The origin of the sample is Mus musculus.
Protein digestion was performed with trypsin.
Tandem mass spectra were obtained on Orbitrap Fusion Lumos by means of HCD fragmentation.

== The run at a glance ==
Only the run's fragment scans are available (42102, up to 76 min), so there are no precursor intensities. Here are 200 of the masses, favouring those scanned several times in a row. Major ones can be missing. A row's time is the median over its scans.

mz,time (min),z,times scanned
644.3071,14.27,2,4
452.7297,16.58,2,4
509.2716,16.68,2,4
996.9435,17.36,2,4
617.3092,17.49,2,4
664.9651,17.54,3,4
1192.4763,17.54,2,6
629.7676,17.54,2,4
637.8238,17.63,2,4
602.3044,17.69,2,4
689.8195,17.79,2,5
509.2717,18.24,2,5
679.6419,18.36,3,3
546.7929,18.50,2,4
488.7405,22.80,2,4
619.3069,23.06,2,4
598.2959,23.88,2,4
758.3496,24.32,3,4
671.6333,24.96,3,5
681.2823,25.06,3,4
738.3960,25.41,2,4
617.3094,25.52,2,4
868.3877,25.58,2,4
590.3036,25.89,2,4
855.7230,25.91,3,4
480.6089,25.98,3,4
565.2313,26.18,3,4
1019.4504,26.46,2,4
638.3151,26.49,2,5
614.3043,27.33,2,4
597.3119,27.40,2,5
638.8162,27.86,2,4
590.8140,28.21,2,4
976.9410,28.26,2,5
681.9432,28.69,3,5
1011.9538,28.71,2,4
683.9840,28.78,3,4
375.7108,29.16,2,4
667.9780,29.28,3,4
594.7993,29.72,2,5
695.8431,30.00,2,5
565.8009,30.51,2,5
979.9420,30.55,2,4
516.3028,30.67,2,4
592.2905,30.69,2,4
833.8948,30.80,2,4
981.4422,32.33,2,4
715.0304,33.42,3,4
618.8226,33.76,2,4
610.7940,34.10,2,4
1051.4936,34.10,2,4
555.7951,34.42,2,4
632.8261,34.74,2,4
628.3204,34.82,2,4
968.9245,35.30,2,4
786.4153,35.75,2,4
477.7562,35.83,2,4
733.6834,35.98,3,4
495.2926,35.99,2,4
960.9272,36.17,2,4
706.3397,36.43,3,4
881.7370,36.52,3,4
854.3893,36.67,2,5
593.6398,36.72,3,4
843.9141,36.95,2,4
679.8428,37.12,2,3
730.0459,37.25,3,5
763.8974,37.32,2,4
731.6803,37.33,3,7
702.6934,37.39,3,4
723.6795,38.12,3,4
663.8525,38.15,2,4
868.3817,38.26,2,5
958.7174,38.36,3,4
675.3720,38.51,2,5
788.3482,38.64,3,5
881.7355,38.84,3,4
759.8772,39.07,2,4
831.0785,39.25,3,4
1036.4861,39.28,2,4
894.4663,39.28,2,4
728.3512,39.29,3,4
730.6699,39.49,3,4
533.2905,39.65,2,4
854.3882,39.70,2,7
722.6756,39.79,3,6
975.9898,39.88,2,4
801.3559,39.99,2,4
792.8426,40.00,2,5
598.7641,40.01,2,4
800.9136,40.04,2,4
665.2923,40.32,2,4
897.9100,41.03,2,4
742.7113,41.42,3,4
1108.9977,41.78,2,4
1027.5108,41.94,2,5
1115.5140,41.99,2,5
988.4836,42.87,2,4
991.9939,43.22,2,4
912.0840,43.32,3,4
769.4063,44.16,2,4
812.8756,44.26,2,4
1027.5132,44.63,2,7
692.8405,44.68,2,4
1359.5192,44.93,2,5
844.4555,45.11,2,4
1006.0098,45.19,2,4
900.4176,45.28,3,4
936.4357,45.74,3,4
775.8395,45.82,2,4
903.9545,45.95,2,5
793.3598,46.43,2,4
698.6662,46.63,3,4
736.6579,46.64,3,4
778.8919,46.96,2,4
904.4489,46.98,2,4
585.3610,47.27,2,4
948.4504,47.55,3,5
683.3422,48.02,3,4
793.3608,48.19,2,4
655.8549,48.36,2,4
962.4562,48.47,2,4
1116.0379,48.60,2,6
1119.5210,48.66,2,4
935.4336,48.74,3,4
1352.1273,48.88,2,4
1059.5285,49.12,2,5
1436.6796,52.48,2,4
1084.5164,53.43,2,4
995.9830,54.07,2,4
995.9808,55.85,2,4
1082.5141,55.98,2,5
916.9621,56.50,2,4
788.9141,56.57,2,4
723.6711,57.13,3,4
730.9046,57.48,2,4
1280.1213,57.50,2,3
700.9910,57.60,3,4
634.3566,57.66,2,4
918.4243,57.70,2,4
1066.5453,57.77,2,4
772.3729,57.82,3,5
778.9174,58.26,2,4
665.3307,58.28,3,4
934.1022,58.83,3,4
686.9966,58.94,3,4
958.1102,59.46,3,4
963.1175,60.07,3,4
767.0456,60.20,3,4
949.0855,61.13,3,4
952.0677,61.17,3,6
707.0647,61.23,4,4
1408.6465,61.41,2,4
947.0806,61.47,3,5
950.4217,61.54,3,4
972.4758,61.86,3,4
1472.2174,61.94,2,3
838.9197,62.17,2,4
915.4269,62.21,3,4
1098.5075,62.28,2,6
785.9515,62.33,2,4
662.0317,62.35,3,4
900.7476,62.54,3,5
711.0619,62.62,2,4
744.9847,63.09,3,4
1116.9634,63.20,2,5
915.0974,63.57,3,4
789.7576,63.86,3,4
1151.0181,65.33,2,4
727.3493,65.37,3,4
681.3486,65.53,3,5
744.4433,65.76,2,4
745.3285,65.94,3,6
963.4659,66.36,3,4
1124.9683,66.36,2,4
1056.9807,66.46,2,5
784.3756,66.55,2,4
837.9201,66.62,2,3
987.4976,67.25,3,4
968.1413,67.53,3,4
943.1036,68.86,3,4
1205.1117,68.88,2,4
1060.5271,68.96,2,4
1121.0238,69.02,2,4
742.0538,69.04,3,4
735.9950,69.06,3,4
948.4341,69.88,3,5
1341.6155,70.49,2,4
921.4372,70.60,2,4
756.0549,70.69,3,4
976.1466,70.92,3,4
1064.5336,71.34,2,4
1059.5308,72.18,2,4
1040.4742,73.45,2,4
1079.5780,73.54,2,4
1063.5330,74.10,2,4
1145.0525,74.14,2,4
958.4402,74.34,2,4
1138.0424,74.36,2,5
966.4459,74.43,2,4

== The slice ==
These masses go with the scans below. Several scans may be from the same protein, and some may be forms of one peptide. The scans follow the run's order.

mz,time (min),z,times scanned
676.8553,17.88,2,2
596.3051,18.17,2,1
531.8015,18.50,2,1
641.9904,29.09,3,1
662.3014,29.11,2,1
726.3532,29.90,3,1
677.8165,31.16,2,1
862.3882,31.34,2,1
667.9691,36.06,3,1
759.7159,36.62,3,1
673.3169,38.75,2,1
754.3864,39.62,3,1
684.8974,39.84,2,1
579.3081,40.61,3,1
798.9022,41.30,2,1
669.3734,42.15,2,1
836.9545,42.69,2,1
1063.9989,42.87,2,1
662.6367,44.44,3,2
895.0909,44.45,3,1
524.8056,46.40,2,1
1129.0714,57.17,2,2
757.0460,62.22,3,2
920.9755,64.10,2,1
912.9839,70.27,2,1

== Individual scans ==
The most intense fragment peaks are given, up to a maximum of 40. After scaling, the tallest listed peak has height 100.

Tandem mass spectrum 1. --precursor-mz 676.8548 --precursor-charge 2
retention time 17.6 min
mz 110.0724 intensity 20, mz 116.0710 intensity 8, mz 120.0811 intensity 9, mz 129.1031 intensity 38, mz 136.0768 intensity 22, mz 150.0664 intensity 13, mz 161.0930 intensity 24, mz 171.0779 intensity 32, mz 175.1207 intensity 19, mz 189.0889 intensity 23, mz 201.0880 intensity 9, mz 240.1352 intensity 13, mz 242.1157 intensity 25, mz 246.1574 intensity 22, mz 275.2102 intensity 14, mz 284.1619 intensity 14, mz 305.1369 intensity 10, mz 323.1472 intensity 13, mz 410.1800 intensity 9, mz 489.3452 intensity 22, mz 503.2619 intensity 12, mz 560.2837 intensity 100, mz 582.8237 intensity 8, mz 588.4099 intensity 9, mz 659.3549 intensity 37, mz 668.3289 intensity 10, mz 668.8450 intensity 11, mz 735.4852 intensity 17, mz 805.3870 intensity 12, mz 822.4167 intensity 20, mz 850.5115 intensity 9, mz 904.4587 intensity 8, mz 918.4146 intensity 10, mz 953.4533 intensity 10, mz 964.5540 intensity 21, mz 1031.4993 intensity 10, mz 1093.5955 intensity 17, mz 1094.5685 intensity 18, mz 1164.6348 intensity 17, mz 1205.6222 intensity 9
Ion assignments:
| m/z | ion |
|---|---|
| 275.2102 | y2 |
| 489.3452 | y4 |
| 588.4099 | y5 |
| 735.4852 | y6 |
| 850.5115 | y7 |
| 964.5540 | y8 |
| 1093.5955 | y9 |
| 1164.6348 | y10 |
| 582.8237 | y10^2 |
| 189.0889 | b2 |
| 129.1031 | y1-H2O |
| 171.0779 | b2-H2O |
| 242.1157 | b3-H2O |
| 161.0930 | a2 |
| 120.0811 | imm F |
Candidate peptides:
- TSAENDFVTIKK - 0.99

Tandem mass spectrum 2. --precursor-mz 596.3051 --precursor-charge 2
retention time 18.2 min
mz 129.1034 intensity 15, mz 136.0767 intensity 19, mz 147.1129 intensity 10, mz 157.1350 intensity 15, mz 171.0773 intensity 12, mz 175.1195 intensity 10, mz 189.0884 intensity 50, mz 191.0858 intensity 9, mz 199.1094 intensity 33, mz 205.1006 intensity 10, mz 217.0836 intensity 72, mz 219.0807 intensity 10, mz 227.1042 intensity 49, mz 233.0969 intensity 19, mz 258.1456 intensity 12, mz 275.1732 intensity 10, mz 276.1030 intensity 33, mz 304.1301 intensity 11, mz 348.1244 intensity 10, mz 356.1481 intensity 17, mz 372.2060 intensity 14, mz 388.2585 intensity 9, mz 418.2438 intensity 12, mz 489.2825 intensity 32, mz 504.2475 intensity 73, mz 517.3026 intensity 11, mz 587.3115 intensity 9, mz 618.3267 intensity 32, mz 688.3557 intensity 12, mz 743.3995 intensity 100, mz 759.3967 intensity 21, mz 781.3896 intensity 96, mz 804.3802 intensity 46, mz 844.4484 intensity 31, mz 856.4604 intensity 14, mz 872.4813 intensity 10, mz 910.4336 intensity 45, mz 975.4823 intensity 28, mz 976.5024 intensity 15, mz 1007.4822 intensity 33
Ion assignments:
| m/z | ion |
|---|---|
| 175.1195 | y1 |
| 418.2438 | y4 |
| 489.2825 | y5 |
| 618.3267 | y6 |
| 781.3896 | y7 |
| 910.4336 | y8 |
| 1007.4822 | y9 |
| 504.2475 | y9^2 |
| 157.1350 | a2 |
| 136.0767 | imm Y |
Candidate peptides:
- LAPEYEAAATR - 0.99
Another precursor seems to contribute: SEMTPEELQK, 2+, precursor 596.28. Ions: y1 147.1129, b2 217.0836, y2 275.1732, b3 348.1244, y3 388.2585, y4 517.3026, y6 743.3995, y7 844.4484, y8 975.4823

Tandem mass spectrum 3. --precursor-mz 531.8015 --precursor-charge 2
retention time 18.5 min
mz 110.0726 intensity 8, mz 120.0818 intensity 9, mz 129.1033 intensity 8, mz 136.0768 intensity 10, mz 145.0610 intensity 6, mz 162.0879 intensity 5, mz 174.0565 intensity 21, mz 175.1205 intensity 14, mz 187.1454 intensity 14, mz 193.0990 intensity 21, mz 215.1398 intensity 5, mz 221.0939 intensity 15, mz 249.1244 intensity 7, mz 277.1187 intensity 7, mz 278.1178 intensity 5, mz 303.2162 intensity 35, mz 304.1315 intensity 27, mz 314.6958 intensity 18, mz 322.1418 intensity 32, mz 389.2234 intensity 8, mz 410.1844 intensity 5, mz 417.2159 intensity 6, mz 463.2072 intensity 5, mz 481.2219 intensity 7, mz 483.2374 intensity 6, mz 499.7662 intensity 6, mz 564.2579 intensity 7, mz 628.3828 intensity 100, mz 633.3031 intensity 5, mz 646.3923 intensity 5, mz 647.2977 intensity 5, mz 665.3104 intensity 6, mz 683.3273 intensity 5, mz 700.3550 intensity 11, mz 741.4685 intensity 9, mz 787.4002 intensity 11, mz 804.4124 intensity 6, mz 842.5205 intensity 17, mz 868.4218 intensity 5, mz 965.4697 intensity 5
Ion assignments:
| m/z | ion |
|---|---|
| 175.1205 | y1 |
| 303.2162 | y2 |
| 628.3828 | y5 |
| 314.6958 | y5^2 |
| 741.4685 | y6 |
| 842.5205 | y7 |
| 221.0939 | b2 |
| 322.1418 | b3 |
| 304.1315 | b3-H2O |
| 417.2159 | b4-H2O |
| 193.0990 | a2 |
| 187.1454 | int. TI-CO |
| 215.1398 | int. TI |
| 136.0768 | imm Y |
Candidate peptides:
- GYTIPIDKR - 0.50
- GYTIPLDKR - 0.50
The sequence fits with Ile and with Leu.

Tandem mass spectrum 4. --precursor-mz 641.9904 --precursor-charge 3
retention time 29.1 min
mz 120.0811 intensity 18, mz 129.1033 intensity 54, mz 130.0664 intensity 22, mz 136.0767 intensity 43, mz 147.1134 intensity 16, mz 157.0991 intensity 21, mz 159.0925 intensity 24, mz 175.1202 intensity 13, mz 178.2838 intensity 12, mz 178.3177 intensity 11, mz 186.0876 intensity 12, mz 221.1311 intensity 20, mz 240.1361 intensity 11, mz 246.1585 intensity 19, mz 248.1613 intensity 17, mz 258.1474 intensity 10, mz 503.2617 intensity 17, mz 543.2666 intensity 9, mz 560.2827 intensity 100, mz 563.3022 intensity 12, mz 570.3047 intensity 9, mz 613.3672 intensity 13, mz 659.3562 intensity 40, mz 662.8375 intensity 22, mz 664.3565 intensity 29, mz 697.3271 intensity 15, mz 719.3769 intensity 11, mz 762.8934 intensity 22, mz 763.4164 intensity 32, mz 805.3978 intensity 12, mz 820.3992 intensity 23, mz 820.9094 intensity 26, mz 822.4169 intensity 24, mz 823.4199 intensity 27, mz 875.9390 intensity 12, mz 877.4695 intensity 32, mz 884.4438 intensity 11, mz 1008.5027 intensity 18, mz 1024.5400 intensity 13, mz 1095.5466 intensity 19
Ion assignments:
| m/z | ion |
|---|---|
| 147.1134 | y1 |
| 662.8375 | y12^2 |
| 719.3769 | y13^2 |
| 762.8934 | y14^2 |
| 820.3992 | y15^2 |
| 884.4438 | y16^2 |
| 157.0991 | b2 |
| 129.1033 | a2 |
Candidate peptides:
- GVQDSIADAEQRGEHAIK - 0.90

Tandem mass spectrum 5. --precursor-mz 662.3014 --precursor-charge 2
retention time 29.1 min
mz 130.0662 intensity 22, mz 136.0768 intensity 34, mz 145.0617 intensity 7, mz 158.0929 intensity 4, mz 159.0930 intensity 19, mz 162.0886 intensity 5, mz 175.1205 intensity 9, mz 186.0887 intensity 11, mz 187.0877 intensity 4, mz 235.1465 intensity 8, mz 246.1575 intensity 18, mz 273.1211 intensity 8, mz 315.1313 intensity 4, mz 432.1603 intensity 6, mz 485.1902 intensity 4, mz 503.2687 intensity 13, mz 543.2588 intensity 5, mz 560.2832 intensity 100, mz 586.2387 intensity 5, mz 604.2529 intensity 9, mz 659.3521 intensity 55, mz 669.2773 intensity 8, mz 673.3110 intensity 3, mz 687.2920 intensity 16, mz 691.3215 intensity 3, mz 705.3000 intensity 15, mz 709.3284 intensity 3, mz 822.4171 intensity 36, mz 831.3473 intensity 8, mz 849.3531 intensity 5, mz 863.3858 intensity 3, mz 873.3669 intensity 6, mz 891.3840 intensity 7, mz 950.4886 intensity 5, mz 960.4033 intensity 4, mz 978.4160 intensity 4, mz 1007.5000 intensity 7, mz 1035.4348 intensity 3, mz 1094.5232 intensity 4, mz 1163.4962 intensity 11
Ion assignments: nothing assigned
Candidate peptides: unassigned

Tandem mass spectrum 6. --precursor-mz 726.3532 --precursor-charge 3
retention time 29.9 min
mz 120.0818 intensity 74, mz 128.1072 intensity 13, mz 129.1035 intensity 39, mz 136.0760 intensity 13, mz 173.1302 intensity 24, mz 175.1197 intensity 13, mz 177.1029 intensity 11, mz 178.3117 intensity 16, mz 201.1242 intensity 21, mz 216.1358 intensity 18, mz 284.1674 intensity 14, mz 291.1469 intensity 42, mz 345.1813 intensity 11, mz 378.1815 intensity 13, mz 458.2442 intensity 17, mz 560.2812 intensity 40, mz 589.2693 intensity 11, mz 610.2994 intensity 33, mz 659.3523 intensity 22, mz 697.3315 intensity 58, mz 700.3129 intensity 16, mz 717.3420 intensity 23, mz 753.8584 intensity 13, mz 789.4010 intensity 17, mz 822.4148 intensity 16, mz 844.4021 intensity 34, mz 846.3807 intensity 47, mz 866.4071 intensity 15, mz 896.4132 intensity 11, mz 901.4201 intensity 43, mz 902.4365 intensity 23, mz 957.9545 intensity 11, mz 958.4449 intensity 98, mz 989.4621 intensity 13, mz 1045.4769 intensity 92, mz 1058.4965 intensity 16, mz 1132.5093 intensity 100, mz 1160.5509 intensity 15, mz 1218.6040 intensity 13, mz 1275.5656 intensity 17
Ion assignments:
| m/z | ion |
|---|---|
| 284.1674 | y2 |
| 458.2442 | y4 |
| 589.2693 | y5 |
| 717.3420 | y6 |
| 846.3807 | y7 |
| 1160.5509 | y10 |
| 1275.5656 | y11 |
| 216.1358 | b2 |
| 345.1813 | b3 |
| 789.4010 | b7 |
| 1218.6040 | b11 |
| 129.1035 | y1-H2O |
| 177.1029 | y3-H2O^2 |
| 700.3129 | y6-NH3 |
Candidate peptides:
- SKELTTEIDSNIEQMSSHK - 0.99

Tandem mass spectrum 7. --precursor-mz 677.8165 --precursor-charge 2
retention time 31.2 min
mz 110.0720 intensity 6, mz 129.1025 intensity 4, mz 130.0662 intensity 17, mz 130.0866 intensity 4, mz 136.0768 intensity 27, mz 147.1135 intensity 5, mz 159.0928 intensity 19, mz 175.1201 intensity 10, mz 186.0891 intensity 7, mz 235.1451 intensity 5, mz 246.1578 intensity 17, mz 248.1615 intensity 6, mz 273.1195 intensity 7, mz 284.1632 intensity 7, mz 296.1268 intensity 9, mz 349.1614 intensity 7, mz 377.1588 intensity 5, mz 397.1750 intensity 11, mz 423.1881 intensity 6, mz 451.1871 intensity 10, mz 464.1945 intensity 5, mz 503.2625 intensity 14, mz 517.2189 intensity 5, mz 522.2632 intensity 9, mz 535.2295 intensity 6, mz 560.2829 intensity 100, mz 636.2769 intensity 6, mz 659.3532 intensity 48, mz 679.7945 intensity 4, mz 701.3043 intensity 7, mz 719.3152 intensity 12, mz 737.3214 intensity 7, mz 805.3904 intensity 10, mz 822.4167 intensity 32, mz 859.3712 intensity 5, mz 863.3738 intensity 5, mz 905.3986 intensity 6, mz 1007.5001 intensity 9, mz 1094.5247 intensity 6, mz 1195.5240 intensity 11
Ion assignments:
| m/z | ion |
|---|---|
| 147.1135 | y1 |
| 822.4167 | y7 |
| 186.0891 | b2 |
| 273.1195 | b3 |
| 129.1025 | y1-H2O |
| 130.0866 | y1-NH3 |
| 805.3904 | y7-NH3 |
Candidate peptides:
- QGSLM[+15.9949]QMSLSEK - 0.90

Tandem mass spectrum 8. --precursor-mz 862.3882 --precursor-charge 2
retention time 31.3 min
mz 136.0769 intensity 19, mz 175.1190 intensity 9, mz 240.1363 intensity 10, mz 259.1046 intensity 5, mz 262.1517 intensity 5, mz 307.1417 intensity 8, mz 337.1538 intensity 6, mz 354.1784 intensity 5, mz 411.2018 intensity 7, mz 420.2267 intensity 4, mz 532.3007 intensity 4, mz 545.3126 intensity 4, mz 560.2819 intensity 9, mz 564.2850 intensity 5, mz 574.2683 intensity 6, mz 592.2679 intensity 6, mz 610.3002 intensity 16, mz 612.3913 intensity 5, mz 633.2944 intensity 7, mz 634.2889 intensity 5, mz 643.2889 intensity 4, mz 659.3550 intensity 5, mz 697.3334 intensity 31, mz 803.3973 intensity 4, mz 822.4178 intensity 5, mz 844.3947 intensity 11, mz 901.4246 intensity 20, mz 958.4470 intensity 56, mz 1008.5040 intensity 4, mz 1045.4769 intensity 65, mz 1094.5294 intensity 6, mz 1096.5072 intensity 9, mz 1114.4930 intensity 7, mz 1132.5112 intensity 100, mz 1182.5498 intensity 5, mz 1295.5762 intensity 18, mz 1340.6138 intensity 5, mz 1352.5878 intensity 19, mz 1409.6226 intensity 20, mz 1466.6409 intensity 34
Ion assignments:
| m/z | ion |
|---|---|
| 175.1190 | y1 |
| 262.1517 | y2 |
| 610.3002 | y6 |
| 697.3334 | y7 |
| 844.3947 | y8 |
| 901.4246 | y9 |
| 958.4470 | y10 |
| 1045.4769 | y11 |
| 1132.5112 | y12 |
| 1295.5762 | y13 |
| 1352.5878 | y14 |
| 1409.6226 | y15 |
| 1466.6409 | y16 |
| 1114.4930 | b13 |
| 240.1363 | b3-H2O |
| 354.1784 | b5-H2O |
| 411.2018 | b6-H2O |
| 574.2683 | b7-H2O |
| 136.0769 | imm Y |
Candidate peptides:
- GSLGGGYSSGGFSGGSFSR - 0.99

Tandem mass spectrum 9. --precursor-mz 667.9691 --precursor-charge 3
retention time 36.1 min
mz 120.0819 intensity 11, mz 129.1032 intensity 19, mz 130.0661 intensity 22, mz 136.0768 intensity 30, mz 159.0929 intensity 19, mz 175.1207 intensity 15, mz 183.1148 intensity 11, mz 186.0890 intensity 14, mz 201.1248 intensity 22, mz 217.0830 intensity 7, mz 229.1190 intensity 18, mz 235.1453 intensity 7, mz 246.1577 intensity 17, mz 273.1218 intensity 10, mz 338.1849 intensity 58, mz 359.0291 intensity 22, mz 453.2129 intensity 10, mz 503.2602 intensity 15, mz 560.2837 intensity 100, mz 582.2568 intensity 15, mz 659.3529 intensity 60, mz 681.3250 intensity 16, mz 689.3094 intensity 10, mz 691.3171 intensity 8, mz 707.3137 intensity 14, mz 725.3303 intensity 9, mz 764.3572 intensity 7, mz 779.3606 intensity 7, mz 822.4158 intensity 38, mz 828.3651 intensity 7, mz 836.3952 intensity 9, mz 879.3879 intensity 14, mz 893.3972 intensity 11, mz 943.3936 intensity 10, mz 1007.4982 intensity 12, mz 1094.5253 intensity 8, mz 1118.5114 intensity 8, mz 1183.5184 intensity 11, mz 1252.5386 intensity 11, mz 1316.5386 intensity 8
Ion assignments:
| m/z | ion |
|---|---|
| 175.1207 | y1 |
| 338.1849 | y2 |
| 453.2129 | y3 |
| 582.2568 | y4 |
| 681.3250 | y5 |
| 828.3651 | y6 |
| 943.3936 | y7 |
| 1316.5386 | y10 |
| 779.3606 | y12^2 |
| 229.1190 | b2 |
| 879.3879 | y7-CH4SO |
| 1252.5386 | y10-CH4SO |
| 201.1248 | a2 |
| 136.0768 | imm Y |
Candidate peptides:
- LDSELKNMQDM[+15.9949]VEDYR - 0.99

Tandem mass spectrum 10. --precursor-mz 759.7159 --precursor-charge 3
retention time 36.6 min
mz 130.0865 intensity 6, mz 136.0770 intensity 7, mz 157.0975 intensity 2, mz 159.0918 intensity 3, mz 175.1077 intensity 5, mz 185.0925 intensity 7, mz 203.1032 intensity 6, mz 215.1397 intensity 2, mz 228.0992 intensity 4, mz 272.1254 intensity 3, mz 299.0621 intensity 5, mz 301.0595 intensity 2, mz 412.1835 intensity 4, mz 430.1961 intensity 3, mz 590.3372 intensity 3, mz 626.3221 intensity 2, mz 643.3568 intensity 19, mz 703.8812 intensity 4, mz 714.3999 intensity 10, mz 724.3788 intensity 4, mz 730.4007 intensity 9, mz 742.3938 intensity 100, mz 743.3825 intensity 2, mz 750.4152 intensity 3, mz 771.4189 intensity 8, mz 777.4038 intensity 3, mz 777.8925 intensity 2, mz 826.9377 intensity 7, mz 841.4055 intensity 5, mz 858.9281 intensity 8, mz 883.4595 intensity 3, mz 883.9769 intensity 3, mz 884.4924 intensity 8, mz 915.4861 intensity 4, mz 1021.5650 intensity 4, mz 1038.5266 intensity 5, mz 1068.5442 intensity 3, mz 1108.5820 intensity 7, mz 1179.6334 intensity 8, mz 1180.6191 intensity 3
Ion assignments:
| m/z | ion |
|---|---|
| 643.3568 | y6 |
| 771.4189 | y7 |
| 884.4924 | y8 |
| 1021.5650 | y9 |
| 1108.5820 | y10 |
| 1179.6334 | y11 |
| 703.8812 | y13^2 |
| 777.4038 | y14^2 |
| 858.9281 | y15^2 |
| 915.4861 | y16^2 |
| 203.1032 | b2 |
| 626.3221 | y6-NH3 |
| 826.9377 | y15-CH4SO^2 |
| 185.0925 | b2-H2O |
| 272.1254 | b3-H2O |
| 430.1961 | b5-H2O |
| 175.1077 | a2 |
| 136.0770 | imm Y |
Candidate peptides:
- TTSSAIYM[+15.9949]NLASHIQPGTVNR - 0.99

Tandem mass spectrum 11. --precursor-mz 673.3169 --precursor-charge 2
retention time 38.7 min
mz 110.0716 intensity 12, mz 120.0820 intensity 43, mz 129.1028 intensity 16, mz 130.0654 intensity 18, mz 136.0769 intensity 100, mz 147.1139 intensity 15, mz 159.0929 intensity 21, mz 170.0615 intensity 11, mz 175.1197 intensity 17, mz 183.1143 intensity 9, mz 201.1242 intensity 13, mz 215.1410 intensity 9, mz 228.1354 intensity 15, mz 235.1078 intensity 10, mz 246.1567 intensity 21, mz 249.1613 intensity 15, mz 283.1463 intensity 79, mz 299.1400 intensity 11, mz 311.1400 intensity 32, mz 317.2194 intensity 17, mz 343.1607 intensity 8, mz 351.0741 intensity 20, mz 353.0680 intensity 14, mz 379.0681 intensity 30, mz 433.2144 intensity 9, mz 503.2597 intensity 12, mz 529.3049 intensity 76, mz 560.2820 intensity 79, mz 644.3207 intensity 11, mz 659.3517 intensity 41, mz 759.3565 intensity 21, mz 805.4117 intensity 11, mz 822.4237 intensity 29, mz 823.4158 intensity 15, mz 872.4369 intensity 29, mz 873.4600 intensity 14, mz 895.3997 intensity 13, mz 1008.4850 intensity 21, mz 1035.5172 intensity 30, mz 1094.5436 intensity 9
Ion assignments:
| m/z | ion |
|---|---|
| 147.1139 | y1 |
| 317.2194 | y3 |
| 529.3049 | y5 |
| 644.3207 | y6 |
| 759.3565 | y7 |
| 872.4369 | y8 |
| 1035.5172 | y9 |
| 311.1400 | b2 |
| 129.1028 | y1-H2O |
| 283.1463 | a2 |
| 120.0820 | imm F |
| 136.0769 | imm Y |
Candidate peptides:
- FYYIDDPDGLK - 0.99

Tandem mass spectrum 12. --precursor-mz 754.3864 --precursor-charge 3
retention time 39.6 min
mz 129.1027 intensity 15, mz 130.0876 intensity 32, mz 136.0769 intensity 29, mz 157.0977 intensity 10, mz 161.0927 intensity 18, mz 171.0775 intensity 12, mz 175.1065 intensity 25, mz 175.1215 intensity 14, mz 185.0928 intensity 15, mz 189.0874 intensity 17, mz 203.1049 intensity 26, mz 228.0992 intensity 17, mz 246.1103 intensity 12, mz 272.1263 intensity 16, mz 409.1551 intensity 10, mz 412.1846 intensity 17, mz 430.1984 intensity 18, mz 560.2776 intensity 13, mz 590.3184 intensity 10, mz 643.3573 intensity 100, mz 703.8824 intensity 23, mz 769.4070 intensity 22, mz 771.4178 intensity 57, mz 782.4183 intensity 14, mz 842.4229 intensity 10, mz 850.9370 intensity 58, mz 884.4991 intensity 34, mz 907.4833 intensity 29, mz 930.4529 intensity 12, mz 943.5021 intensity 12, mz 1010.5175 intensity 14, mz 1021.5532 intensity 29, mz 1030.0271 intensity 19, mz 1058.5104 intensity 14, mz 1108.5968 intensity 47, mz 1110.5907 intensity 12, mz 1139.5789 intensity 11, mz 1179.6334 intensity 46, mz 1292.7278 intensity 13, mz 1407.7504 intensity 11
Against scan 10, this peptide measures about 15.99 Da lighter. Recurring here: scan 10's b2, y6, y7, y8, y9, y10, y11 and y13^2. Moved by the same mass, divided by the ion's charge: that scan's y14^2 to 769.4070, y15^2 to 850.9370, y16^2 to 907.4833.
Ion assignments:
| m/z | ion |
|---|---|
| 175.1215 | y1 |
| 643.3573 | y6 |
| 771.4178 | y7 |
| 884.4991 | y8 |
| 1021.5532 | y9 |
| 1108.5968 | y10 |
| 1179.6334 | y11 |
| 590.3184 | y11^2 |
| 1292.7278 | y12 |
| 703.8824 | y13^2 |
| 769.4070 | y14^2 |
| 850.9370 | y15^2 |
| 907.4833 | y16^2 |
| 1030.0271 | y19^2 |
| 203.1049 | b2 |
| 842.4229 | y15-NH3^2 |
| 185.0928 | b2-H2O |
| 272.1263 | b3-H2O |
| 430.1984 | b5-H2O |
| 175.1065 | a2 |
| 161.0927 | int. TS-CO |
| 171.0775 | int. TS-H2O |
| 189.0874 | int. TS |
| 228.0992 | int. SSA-H2O |
| 246.1103 | int. SSA |
| 409.1551 | int. YMN |
| 136.0769 | imm Y |
Candidate peptides:
- TTSSAIYMNLASHIQPGTVNR - 0.99

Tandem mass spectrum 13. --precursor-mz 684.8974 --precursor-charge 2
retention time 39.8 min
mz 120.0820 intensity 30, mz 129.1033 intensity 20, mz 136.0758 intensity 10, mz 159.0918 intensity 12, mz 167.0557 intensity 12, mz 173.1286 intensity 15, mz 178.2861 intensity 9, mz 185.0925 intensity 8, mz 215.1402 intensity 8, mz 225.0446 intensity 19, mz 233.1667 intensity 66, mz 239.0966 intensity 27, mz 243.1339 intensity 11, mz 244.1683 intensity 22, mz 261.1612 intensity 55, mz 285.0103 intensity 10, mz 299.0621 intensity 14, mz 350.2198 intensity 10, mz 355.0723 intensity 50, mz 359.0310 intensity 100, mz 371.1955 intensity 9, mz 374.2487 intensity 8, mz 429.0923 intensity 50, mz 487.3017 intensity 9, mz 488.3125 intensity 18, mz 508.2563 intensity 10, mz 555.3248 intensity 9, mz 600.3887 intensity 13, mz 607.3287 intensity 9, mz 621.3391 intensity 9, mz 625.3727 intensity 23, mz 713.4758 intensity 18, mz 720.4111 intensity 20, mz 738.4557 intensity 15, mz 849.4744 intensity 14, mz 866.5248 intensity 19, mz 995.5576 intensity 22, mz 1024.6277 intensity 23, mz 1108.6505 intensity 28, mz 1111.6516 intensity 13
Ion assignments:
| m/z | ion |
|---|---|
| 488.3125 | y4 |
| 625.3727 | y5 |
| 738.4557 | y6 |
| 866.5248 | y7 |
| 995.5576 | y8 |
| 1108.6505 | y9 |
| 261.1612 | b2 |
| 374.2487 | b3 |
| 129.1033 | y1-H2O |
| 849.4744 | y7-NH3 |
| 233.1667 | a2 |
| 350.2198 | int. IHV |
| 371.1955 | int. LEQ |
| 508.2563 | int. EQIH |
| 120.0820 | imm F |
Candidate peptides:
- LFLEQIHVLEK - 0.99

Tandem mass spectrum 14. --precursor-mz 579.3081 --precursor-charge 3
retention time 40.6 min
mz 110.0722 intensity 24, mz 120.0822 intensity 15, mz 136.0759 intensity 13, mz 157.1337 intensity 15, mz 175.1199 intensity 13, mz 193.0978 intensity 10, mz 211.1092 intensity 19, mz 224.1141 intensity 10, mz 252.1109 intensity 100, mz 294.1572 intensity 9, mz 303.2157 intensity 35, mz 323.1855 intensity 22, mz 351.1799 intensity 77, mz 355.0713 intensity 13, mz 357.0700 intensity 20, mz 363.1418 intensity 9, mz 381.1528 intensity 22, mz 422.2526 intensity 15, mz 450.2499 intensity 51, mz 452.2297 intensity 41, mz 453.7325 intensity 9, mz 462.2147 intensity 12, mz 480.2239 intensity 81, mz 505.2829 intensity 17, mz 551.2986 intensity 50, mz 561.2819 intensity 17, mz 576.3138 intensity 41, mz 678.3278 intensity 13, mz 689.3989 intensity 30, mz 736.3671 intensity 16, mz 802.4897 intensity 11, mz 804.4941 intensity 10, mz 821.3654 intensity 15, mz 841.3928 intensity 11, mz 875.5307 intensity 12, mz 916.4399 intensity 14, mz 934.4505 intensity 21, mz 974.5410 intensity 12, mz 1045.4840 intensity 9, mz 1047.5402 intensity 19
Ion assignments:
| m/z | ion |
|---|---|
| 175.1199 | y1 |
| 303.2157 | y2 |
| 505.2829 | y4 |
| 576.3138 | y5 |
| 689.3989 | y6 |
| 802.4897 | y7 |
| 211.1092 | b2 |
| 821.3654 | b7 |
| 934.4505 | b8 |
| 1047.5402 | b9 |
| 193.0978 | b2-H2O |
| 916.4399 | b8-H2O |
| 110.0722 | imm H |
Candidate peptides:
- IN[-17.0265]GEWHTIILASDKR - 0.70

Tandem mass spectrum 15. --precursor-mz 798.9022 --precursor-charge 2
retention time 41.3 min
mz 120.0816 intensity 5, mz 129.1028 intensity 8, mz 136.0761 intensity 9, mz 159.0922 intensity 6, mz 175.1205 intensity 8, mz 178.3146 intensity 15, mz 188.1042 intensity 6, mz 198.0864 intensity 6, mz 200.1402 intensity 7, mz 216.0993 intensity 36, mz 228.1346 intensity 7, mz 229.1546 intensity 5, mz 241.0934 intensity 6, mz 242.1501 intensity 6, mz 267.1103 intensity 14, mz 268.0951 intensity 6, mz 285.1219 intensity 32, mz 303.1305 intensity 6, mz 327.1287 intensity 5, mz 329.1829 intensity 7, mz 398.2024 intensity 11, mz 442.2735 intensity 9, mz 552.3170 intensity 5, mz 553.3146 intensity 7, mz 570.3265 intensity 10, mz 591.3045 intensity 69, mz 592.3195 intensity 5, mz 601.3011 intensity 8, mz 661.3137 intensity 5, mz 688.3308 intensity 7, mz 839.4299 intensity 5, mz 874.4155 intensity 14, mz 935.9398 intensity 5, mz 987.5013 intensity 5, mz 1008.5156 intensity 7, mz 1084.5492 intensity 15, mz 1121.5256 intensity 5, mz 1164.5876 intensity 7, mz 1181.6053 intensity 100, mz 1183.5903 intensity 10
Ion assignments:
| m/z | ion |
|---|---|
| 175.1205 | y1 |
| 601.3011 | y5 |
| 688.3308 | y6 |
| 874.4155 | y7 |
| 987.5013 | y8 |
| 1084.5492 | y9 |
| 1181.6053 | y10 |
| 591.3045 | y10^2 |
| 216.0993 | b2 |
| 303.1305 | b3 |
| 1164.5876 | y10-NH3 |
| 198.0864 | b2-H2O |
| 285.1219 | b3-H2O |
| 398.2024 | b4-H2O |
| 592.3195 | b6-H2O |
| 188.1042 | a2 |
| 159.0922 | imm W |
Candidate peptides:
- NTSLPPLWSPEAER - 0.99

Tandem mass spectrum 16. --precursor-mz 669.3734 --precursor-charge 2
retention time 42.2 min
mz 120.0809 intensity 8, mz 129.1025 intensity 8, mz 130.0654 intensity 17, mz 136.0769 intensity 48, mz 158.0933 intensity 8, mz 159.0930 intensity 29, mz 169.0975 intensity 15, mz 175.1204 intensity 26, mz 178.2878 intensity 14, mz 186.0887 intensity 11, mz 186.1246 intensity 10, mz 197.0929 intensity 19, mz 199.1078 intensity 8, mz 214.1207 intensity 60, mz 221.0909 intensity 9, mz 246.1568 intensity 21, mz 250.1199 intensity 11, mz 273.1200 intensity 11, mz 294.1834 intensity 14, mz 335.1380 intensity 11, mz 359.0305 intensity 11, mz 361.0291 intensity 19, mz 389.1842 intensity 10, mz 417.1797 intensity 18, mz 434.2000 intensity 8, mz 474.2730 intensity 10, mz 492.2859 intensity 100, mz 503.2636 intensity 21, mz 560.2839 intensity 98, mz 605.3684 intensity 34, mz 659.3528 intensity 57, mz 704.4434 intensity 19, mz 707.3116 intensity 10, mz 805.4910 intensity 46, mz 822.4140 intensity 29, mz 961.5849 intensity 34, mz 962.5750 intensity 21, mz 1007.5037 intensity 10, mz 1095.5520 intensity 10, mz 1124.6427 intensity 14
Ion assignments:
| m/z | ion |
|---|---|
| 294.1834 | y2 |
| 492.2859 | y4 |
| 605.3684 | y5 |
| 704.4434 | y6 |
| 805.4910 | y7 |
| 961.5849 | y9 |
| 1124.6427 | y10 |
| 214.1207 | b2 |
| 434.2000 | b4 |
| 129.1025 | y1-H2O |
| 474.2730 | y4-H2O |
| 197.0929 | b2-NH3 |
| 417.1797 | b4-NH3 |
| 186.1246 | a2 |
| 199.1078 | int. PT |
| 335.1380 | int. NYG |
| 120.0809 | imm F |
| 136.0769 | imm Y |
Candidate peptides:
- VNYGVTVLPTFK - 0.90

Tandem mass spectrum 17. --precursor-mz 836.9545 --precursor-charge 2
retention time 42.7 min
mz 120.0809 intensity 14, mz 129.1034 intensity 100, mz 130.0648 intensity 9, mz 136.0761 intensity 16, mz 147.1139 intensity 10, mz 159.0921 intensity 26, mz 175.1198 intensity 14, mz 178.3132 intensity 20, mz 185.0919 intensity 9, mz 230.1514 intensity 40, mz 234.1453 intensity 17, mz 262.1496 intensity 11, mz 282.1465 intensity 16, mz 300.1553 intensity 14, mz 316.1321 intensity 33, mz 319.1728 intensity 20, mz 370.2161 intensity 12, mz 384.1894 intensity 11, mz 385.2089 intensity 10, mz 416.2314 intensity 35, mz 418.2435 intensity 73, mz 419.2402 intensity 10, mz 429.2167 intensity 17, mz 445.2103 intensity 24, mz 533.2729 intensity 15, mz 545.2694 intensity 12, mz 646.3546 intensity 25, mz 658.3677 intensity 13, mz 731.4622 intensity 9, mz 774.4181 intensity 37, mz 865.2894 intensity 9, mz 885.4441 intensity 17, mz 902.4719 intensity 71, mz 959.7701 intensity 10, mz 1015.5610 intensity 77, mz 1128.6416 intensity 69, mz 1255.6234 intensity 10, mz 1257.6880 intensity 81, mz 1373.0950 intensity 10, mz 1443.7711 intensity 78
Ion assignments:
| m/z | ion |
|---|---|
| 175.1198 | y1 |
| 262.1496 | y2 |
| 319.1728 | y3 |
| 418.2435 | y4 |
| 533.2729 | y5 |
| 646.3546 | y6 |
| 774.4181 | y7 |
| 902.4719 | y8 |
| 1015.5610 | y9 |
| 1128.6416 | y10 |
| 1257.6880 | y11 |
| 1443.7711 | y12 |
| 230.1514 | b2 |
| 416.2314 | b3 |
| 545.2694 | b4 |
| 658.3677 | b5 |
| 885.4441 | y8-NH3 |
| 316.1321 | int. WE |
| 385.2089 | int. LDVG |
| 429.2167 | int. WEL |
| 159.0921 | imm W |
Candidate peptides:
- TKWELLQQLDVGSR - 0.99

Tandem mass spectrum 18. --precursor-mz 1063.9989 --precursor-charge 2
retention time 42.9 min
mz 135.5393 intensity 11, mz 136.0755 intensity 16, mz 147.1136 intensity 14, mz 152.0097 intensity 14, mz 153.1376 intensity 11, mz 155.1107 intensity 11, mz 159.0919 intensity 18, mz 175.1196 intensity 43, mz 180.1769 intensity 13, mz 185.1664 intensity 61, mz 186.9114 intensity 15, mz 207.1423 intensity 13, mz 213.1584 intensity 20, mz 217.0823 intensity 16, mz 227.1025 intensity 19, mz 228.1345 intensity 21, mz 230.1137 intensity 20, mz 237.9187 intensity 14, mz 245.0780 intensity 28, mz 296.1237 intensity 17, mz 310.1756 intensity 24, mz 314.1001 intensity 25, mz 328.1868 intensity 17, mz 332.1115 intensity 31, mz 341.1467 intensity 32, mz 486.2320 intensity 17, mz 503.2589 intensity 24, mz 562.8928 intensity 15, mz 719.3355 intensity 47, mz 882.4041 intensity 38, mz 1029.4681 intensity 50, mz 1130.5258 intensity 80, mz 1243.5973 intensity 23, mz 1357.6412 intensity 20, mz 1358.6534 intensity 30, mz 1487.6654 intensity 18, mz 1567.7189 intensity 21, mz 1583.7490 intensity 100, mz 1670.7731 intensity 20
Ion assignments:
| m/z | ion |
|---|---|
| 175.1196 | y1 |
| 503.2589 | y4 |
| 719.3355 | y6 |
| 882.4041 | y7 |
| 1029.4681 | y8 |
| 1130.5258 | y9 |
| 1243.5973 | y10 |
| 1357.6412 | y11 |
| 1583.7490 | y13 |
| 1670.7731 | y14 |
| 213.1584 | b2 |
| 328.1868 | b3 |
| 486.2320 | y4-NH3 |
| 310.1756 | b3-H2O |
| 185.1664 | a2 |
| 217.0823 | int. ES |
| 227.1025 | int. PE |
| 228.1345 | int. NL |
| 245.0780 | int. DE |
| 314.1001 | int. DES-H2O |
| 332.1115 | int. DES |
| 341.1467 | int. PEN |
| 136.0755 | imm Y |
| 1358.6534 | y11+i |
Candidate peptides:
- LVDESPENLTFYSENVDR - 0.99

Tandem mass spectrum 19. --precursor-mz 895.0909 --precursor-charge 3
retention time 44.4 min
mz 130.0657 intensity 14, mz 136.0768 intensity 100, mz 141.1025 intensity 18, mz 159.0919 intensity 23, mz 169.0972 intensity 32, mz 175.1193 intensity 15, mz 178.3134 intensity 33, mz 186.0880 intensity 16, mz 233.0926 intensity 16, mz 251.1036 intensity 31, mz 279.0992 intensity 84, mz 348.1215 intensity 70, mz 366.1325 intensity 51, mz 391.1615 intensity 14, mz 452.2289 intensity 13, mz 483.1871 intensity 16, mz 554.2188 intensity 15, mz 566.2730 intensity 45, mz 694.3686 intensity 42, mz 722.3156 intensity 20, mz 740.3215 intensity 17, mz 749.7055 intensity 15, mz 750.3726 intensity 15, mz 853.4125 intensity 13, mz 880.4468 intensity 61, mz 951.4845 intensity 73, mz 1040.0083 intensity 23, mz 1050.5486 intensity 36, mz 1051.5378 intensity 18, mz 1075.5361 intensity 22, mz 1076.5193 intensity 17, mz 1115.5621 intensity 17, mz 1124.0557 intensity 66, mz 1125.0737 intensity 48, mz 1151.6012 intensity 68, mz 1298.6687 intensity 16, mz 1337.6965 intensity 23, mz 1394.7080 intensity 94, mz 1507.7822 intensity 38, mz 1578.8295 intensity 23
Ion assignments:
| m/z | ion |
|---|---|
| 175.1193 | y1 |
| 452.2289 | y3 |
| 566.2730 | y4 |
| 694.3686 | y5 |
| 880.4468 | y6 |
| 951.4845 | y7 |
| 1050.5486 | y8 |
| 1151.6012 | y9 |
| 1337.6965 | y10 |
| 1394.7080 | y11 |
| 1507.7822 | y12 |
| 1578.8295 | y13 |
| 1040.0083 | y19^2 |
| 1075.5361 | y20^2 |
| 1124.0557 | y21^2 |
| 279.0992 | b2 |
| 366.1325 | b3 |
| 348.1215 | b3-H2O |
| 251.1036 | a2 |
| 141.1025 | int. AP-CO |
| 169.0972 | int. AP |
| 136.0768 | imm Y |
| 159.0919 | imm W |
Candidate peptides:
- YDSAPATDGS[-18.0106]GTALGWTVAWKNNYR - 0.25
- YDSAPATDGSGT[-18.0106]ALGWTVAWKNNYR - 0.20
- YDSAPAT[-18.0106]DGSGTALGWTVAWKNNYR - 0.20
- YDSAPATD[-18.0106]GSGTALGWTVAWKNNYR - 0.20
The fragments leave the site open.

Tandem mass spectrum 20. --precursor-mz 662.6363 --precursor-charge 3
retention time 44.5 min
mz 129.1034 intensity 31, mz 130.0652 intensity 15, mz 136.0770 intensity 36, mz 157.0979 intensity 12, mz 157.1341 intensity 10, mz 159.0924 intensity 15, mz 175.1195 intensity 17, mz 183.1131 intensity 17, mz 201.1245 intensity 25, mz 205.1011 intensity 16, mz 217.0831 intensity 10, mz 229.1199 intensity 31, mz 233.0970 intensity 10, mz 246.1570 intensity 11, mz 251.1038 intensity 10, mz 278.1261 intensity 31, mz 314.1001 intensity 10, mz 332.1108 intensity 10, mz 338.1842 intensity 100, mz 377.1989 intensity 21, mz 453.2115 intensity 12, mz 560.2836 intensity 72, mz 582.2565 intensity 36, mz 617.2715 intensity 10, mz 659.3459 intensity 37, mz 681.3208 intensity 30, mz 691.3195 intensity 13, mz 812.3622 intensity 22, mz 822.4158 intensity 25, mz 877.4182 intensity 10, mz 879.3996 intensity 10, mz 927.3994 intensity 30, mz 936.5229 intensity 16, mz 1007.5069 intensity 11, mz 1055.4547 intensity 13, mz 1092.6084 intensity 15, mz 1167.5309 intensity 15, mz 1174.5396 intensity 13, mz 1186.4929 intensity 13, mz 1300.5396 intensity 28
Relative to scan 9, the neutral mass is about 16.00 Da lighter. Shared peaks include that scan's b2, y1, y2, y3, y4 and y5. Shifted by that mass: that scan's y6 to 812.3622, y7 to 927.3994, y10 to 1300.5396.
Ion assignments:
| m/z | ion |
|---|---|
| 175.1195 | y1 |
| 338.1842 | y2 |
| 453.2115 | y3 |
| 582.2565 | y4 |
| 681.3208 | y5 |
| 812.3622 | y6 |
| 927.3994 | y7 |
| 1055.4547 | y8 |
| 1186.4929 | y9 |
| 1300.5396 | y10 |
| 879.3996 | y14^2 |
| 229.1199 | b2 |
| 1174.5396 | b10 |
| 201.1245 | a2 |
| 217.0831 | int. SE |
| 314.1001 | int. DSE-H2O |
| 332.1108 | int. DSE |
| 136.0770 | imm Y |
Candidate peptides:
- LDSELKNMQDMVEDYR - 0.99

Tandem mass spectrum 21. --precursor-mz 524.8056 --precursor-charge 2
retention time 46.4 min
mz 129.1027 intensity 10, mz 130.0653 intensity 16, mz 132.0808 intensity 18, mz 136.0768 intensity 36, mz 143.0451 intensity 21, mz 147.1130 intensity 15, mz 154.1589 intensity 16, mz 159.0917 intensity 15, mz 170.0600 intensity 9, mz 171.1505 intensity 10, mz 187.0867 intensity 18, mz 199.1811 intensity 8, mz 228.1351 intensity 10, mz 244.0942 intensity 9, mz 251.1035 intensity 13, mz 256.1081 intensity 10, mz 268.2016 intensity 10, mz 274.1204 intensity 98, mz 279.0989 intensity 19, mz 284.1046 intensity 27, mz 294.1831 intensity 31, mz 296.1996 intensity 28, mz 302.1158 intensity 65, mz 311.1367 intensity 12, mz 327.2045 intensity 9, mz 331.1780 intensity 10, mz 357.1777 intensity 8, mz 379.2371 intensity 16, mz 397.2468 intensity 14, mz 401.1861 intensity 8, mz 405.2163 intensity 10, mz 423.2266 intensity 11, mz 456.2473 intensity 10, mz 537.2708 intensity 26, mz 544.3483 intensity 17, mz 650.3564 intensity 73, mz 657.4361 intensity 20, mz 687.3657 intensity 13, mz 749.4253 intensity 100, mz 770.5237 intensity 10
Ion assignments:
| m/z | ion |
|---|---|
| 147.1130 | y1 |
| 544.3483 | y5 |
| 657.4361 | y6 |
| 770.5237 | y7 |
| 279.0989 | b2 |
| 129.1027 | y1-H2O |
| 251.1035 | a2 |
| 136.0768 | imm Y |
Candidate peptides:
- YDIIGNILK - 0.90
Another precursor seems to contribute: DWVLNEFK, 2+, precursor 525.77. Ions: y2 294.1831, b2 302.1158, b3 401.1861, y3 423.2266, y4 537.2708, y5 650.3564, y6 749.4253

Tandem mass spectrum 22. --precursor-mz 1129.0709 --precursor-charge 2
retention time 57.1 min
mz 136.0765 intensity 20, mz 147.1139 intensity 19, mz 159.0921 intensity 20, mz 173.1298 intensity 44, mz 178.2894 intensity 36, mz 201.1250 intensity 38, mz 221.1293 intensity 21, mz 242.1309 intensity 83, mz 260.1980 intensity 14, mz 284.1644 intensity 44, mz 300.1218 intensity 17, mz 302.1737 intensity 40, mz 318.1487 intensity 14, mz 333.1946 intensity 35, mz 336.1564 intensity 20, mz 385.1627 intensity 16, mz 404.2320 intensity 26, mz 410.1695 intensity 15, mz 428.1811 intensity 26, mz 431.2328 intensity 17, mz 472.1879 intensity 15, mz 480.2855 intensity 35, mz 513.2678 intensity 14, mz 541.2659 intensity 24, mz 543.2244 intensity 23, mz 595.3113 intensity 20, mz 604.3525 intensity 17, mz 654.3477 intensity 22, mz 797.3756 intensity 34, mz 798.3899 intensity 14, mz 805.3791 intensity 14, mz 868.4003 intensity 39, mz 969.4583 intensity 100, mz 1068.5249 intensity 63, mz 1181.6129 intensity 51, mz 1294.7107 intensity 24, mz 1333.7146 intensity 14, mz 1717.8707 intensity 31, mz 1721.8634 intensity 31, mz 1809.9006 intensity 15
Ion assignments:
| m/z | ion |
|---|---|
| 147.1139 | y1 |
| 260.1980 | y2 |
| 480.2855 | y4 |
| 595.3113 | y5 |
| 797.3756 | y7 |
| 868.4003 | y8 |
| 969.4583 | y9 |
| 1068.5249 | y10 |
| 1181.6129 | y11 |
| 1294.7107 | y12 |
| 1721.8634 | y16 |
| 201.1250 | b2 |
| 302.1737 | b3 |
| 284.1644 | b3-H2O |
| 431.2328 | b4-H2O |
| 173.1298 | a2 |
| 300.1218 | int. SPD |
| 318.1487 | int. TFS-H2O |
| 336.1564 | int. TFS |
| 428.1811 | int. PDSQ |
| 541.2659 | int. PDSQL |
| 654.3477 | int. PDSQLL |
| 136.0765 | imm Y |
Candidate peptides:
- SLTFSPDSQLLVTASDDGYIK - 0.99

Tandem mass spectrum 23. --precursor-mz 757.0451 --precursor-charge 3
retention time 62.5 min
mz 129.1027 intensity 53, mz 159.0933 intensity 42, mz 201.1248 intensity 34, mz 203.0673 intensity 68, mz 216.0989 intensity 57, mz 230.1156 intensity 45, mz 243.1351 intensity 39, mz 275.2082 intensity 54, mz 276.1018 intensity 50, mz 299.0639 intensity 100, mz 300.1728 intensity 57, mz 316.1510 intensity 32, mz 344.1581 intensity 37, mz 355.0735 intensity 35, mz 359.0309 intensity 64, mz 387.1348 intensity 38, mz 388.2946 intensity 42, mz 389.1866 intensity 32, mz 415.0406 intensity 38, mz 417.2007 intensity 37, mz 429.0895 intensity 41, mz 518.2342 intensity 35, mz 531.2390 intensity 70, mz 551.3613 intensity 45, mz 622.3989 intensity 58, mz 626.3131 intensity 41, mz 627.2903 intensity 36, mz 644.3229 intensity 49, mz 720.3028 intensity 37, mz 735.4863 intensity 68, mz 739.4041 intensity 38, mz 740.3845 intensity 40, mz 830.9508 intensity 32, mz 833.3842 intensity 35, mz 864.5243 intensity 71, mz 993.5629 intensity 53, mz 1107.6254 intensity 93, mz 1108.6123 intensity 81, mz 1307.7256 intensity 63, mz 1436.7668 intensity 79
Ion assignments:
| m/z | ion |
|---|---|
| 275.2082 | y2 |
| 388.2946 | y3 |
| 551.3613 | y4 |
| 622.3989 | y5 |
| 735.4863 | y6 |
| 864.5243 | y7 |
| 993.5629 | y8 |
| 1107.6254 | y9 |
| 1307.7256 | y11 |
| 1436.7668 | y12 |
| 203.0673 | b2 |
| 316.1510 | b3 |
| 720.3028 | b6 |
| 833.3842 | b7 |
| 129.1027 | y1-H2O |
| 830.9508 | y14-NH3^2 |
| 389.1866 | int. M[+15.9949]QI |
| 518.2342 | int. LEM[+15.9949]Q |
Candidate peptides:
- SDLEM[+15.9949]QIESLNEELAYLKK - 0.99

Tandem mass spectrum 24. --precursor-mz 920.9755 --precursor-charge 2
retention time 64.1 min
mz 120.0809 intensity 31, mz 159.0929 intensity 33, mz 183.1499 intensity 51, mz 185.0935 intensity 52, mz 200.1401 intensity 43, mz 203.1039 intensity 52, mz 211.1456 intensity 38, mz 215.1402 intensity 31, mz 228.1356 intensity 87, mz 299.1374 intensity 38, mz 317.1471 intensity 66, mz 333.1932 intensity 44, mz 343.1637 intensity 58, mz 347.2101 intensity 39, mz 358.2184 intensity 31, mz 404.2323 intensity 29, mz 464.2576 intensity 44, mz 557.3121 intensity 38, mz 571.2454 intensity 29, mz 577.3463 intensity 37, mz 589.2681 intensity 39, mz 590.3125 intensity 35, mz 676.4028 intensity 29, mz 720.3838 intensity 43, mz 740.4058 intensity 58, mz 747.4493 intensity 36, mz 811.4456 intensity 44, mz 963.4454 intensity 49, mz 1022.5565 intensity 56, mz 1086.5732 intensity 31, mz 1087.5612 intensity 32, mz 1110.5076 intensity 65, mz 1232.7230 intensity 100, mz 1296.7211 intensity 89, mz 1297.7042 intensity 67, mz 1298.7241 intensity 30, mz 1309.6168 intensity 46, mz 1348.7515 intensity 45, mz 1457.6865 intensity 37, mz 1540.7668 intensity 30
Ion assignments:
| m/z | ion |
|---|---|
| 464.2576 | y4 |
| 577.3463 | y5 |
| 740.4058 | y6 |
| 811.4456 | y7 |
| 1086.5732 | y9 |
| 1296.7211 | y11 |
| 203.1039 | b2 |
| 317.1471 | b3 |
| 747.4493 | y7-CH4SO |
| 185.0935 | b2-H2O |
| 299.1374 | b3-H2O |
| 343.1637 | int. NLD |
| 358.2184 | int. PIF |
| 557.3121 | int. PIFQA |
| 120.0809 | imm F |
Candidate peptides:
- TTNLDPIFQAYIGM[+15.9949]LK - 0.99

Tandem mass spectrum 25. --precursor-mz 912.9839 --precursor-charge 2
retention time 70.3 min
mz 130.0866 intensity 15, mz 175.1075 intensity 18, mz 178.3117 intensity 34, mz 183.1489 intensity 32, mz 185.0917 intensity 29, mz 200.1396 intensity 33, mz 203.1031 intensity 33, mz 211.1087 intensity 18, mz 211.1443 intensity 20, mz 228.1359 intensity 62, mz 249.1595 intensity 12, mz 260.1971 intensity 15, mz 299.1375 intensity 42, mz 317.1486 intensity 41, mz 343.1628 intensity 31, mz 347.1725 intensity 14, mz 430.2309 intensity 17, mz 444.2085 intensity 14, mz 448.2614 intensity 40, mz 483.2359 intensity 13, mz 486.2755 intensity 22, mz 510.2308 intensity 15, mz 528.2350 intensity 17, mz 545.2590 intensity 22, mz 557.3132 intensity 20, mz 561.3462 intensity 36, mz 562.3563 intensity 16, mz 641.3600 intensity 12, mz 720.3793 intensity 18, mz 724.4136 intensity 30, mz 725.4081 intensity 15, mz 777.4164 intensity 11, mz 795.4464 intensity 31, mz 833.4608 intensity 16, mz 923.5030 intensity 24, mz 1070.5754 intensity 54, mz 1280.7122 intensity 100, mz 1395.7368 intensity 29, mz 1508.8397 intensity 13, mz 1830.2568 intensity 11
Relative to scan 24, the neutral mass is about 15.98 Da lighter. The peaks in common include that scan's b2 and b3. Shifted by that mass: that scan's y6 to 724.4136, y7 to 795.4464, y9 to 1070.5754, y11 to 1280.7122.
Ion assignments:
| m/z | ion |
|---|---|
| 260.1971 | y2 |
| 448.2614 | y4 |
| 561.3462 | y5 |
| 724.4136 | y6 |
| 795.4464 | y7 |
| 923.5030 | y8 |
| 1070.5754 | y9 |
| 1280.7122 | y11 |
| 1395.7368 | y12 |
| 1508.8397 | y13 |
| 203.1031 | b2 |
| 317.1486 | b3 |
| 430.2309 | b4 |
| 545.2590 | b5 |
| 130.0866 | y1-NH3 |
| 185.0917 | b2-H2O |
| 299.1375 | b3-H2O |
| 528.2350 | b5-NH3 |
| 175.1075 | a2 |
| 183.1489 | int. PI-CO |
| 200.1396 | int. NL-CO |
| 211.1443 | int. PI |
| 228.1359 | int. NL |
| 343.1628 | int. NLD |
| 347.1725 | int. FQA |
| 444.2085 | int. TNLD |
| 486.2755 | int. PIFQ |
| 557.3132 | int. PIFQA |
| 720.3793 | int. PIFQAY |
Candidate peptides:
- TTNLDPIFQAYIGMLK - 0.99

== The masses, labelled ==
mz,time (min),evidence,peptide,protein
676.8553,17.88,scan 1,TSAENDFVTIKK,Krt2 (or a close relative)
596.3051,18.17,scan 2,LAPEYEAAATR,-
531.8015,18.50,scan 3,GYTIPIDKR (I or L uncertain),-
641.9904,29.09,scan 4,GVQDSIADAEQRGEHAIK,Krt2 (or a close relative)
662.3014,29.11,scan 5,unknown,-
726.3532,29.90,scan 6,SKELTTEIDSNIEQMSSHK,Krt10 (or a close relative)
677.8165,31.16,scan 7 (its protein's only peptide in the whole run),QGSLM[+15.9949]QMSLSEK,Rasgrf1 (rests on one peptide)
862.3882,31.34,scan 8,GSLGGGYSSGGFSGGSFSR,Krt10 (or a close relative)
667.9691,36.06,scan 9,LDSELKNMQDM[+15.9949]VEDYR,-
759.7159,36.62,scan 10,TTSSAIYM[+15.9949]NLASHIQPGTVNR,Gatad2b
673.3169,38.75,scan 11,FYYIDDPDGLK,"C3 of Bos taurus, a contaminant"
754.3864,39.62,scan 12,TTSSAIYMNLASHIQPGTVNR,Gatad2b
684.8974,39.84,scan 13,LFLEQIHVLEK,Mup2
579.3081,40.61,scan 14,IN[-17.0265]GEWHTIILASDKR (uncertain),"Mup2 (or a close relative), if the peptide is right"
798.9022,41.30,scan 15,NTSLPPLWSPEAER,-
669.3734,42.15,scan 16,VNYGVTVLPTFK,malE
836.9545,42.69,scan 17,TKWELLQQLDVGSR,Krt2 (or a close relative)
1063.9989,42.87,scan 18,LVDESPENLTFYSENVDR,Obp1a
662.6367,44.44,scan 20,LDSELKNMQDMVEDYR,-
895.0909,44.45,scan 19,YDSAPATDGS[-18.0106]GTALGWTVAWKNNYR (site uncertain),"Streptavidin (P22629) of Streptomyces avidinii, a contaminant"
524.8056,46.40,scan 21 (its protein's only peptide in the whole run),YDIIGNILK,Ngp (rests on one peptide)
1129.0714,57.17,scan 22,SLTFSPDSQLLVTASDDGYIK,-
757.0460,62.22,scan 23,SDLEM[+15.9949]QIESLNEELAYLKK,Krt10 (or a close relative)
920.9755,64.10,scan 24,TTNLDPIFQAYIGM[+15.9949]LK,Krt2 (or a close relative)
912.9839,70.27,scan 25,TTNLDPIFQAYIGMLK,Krt2 (or a close relative)

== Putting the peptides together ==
- Scans 1, 4, 17, 24 and 25: 4 peptides of Keratin, type II cytoskeletal 2 epidermal (Krt2, Q3TTY5). These scans cover residues 229-258, 297-308 and 440-457 of its 707 residues.
- Scans 6, 8 and 23: 3 peptides of Keratin, type I cytoskeletal 10 (Krt10, P02535). These scans cover residues 33-51, 265-283 and 342-360 of its 570 residues.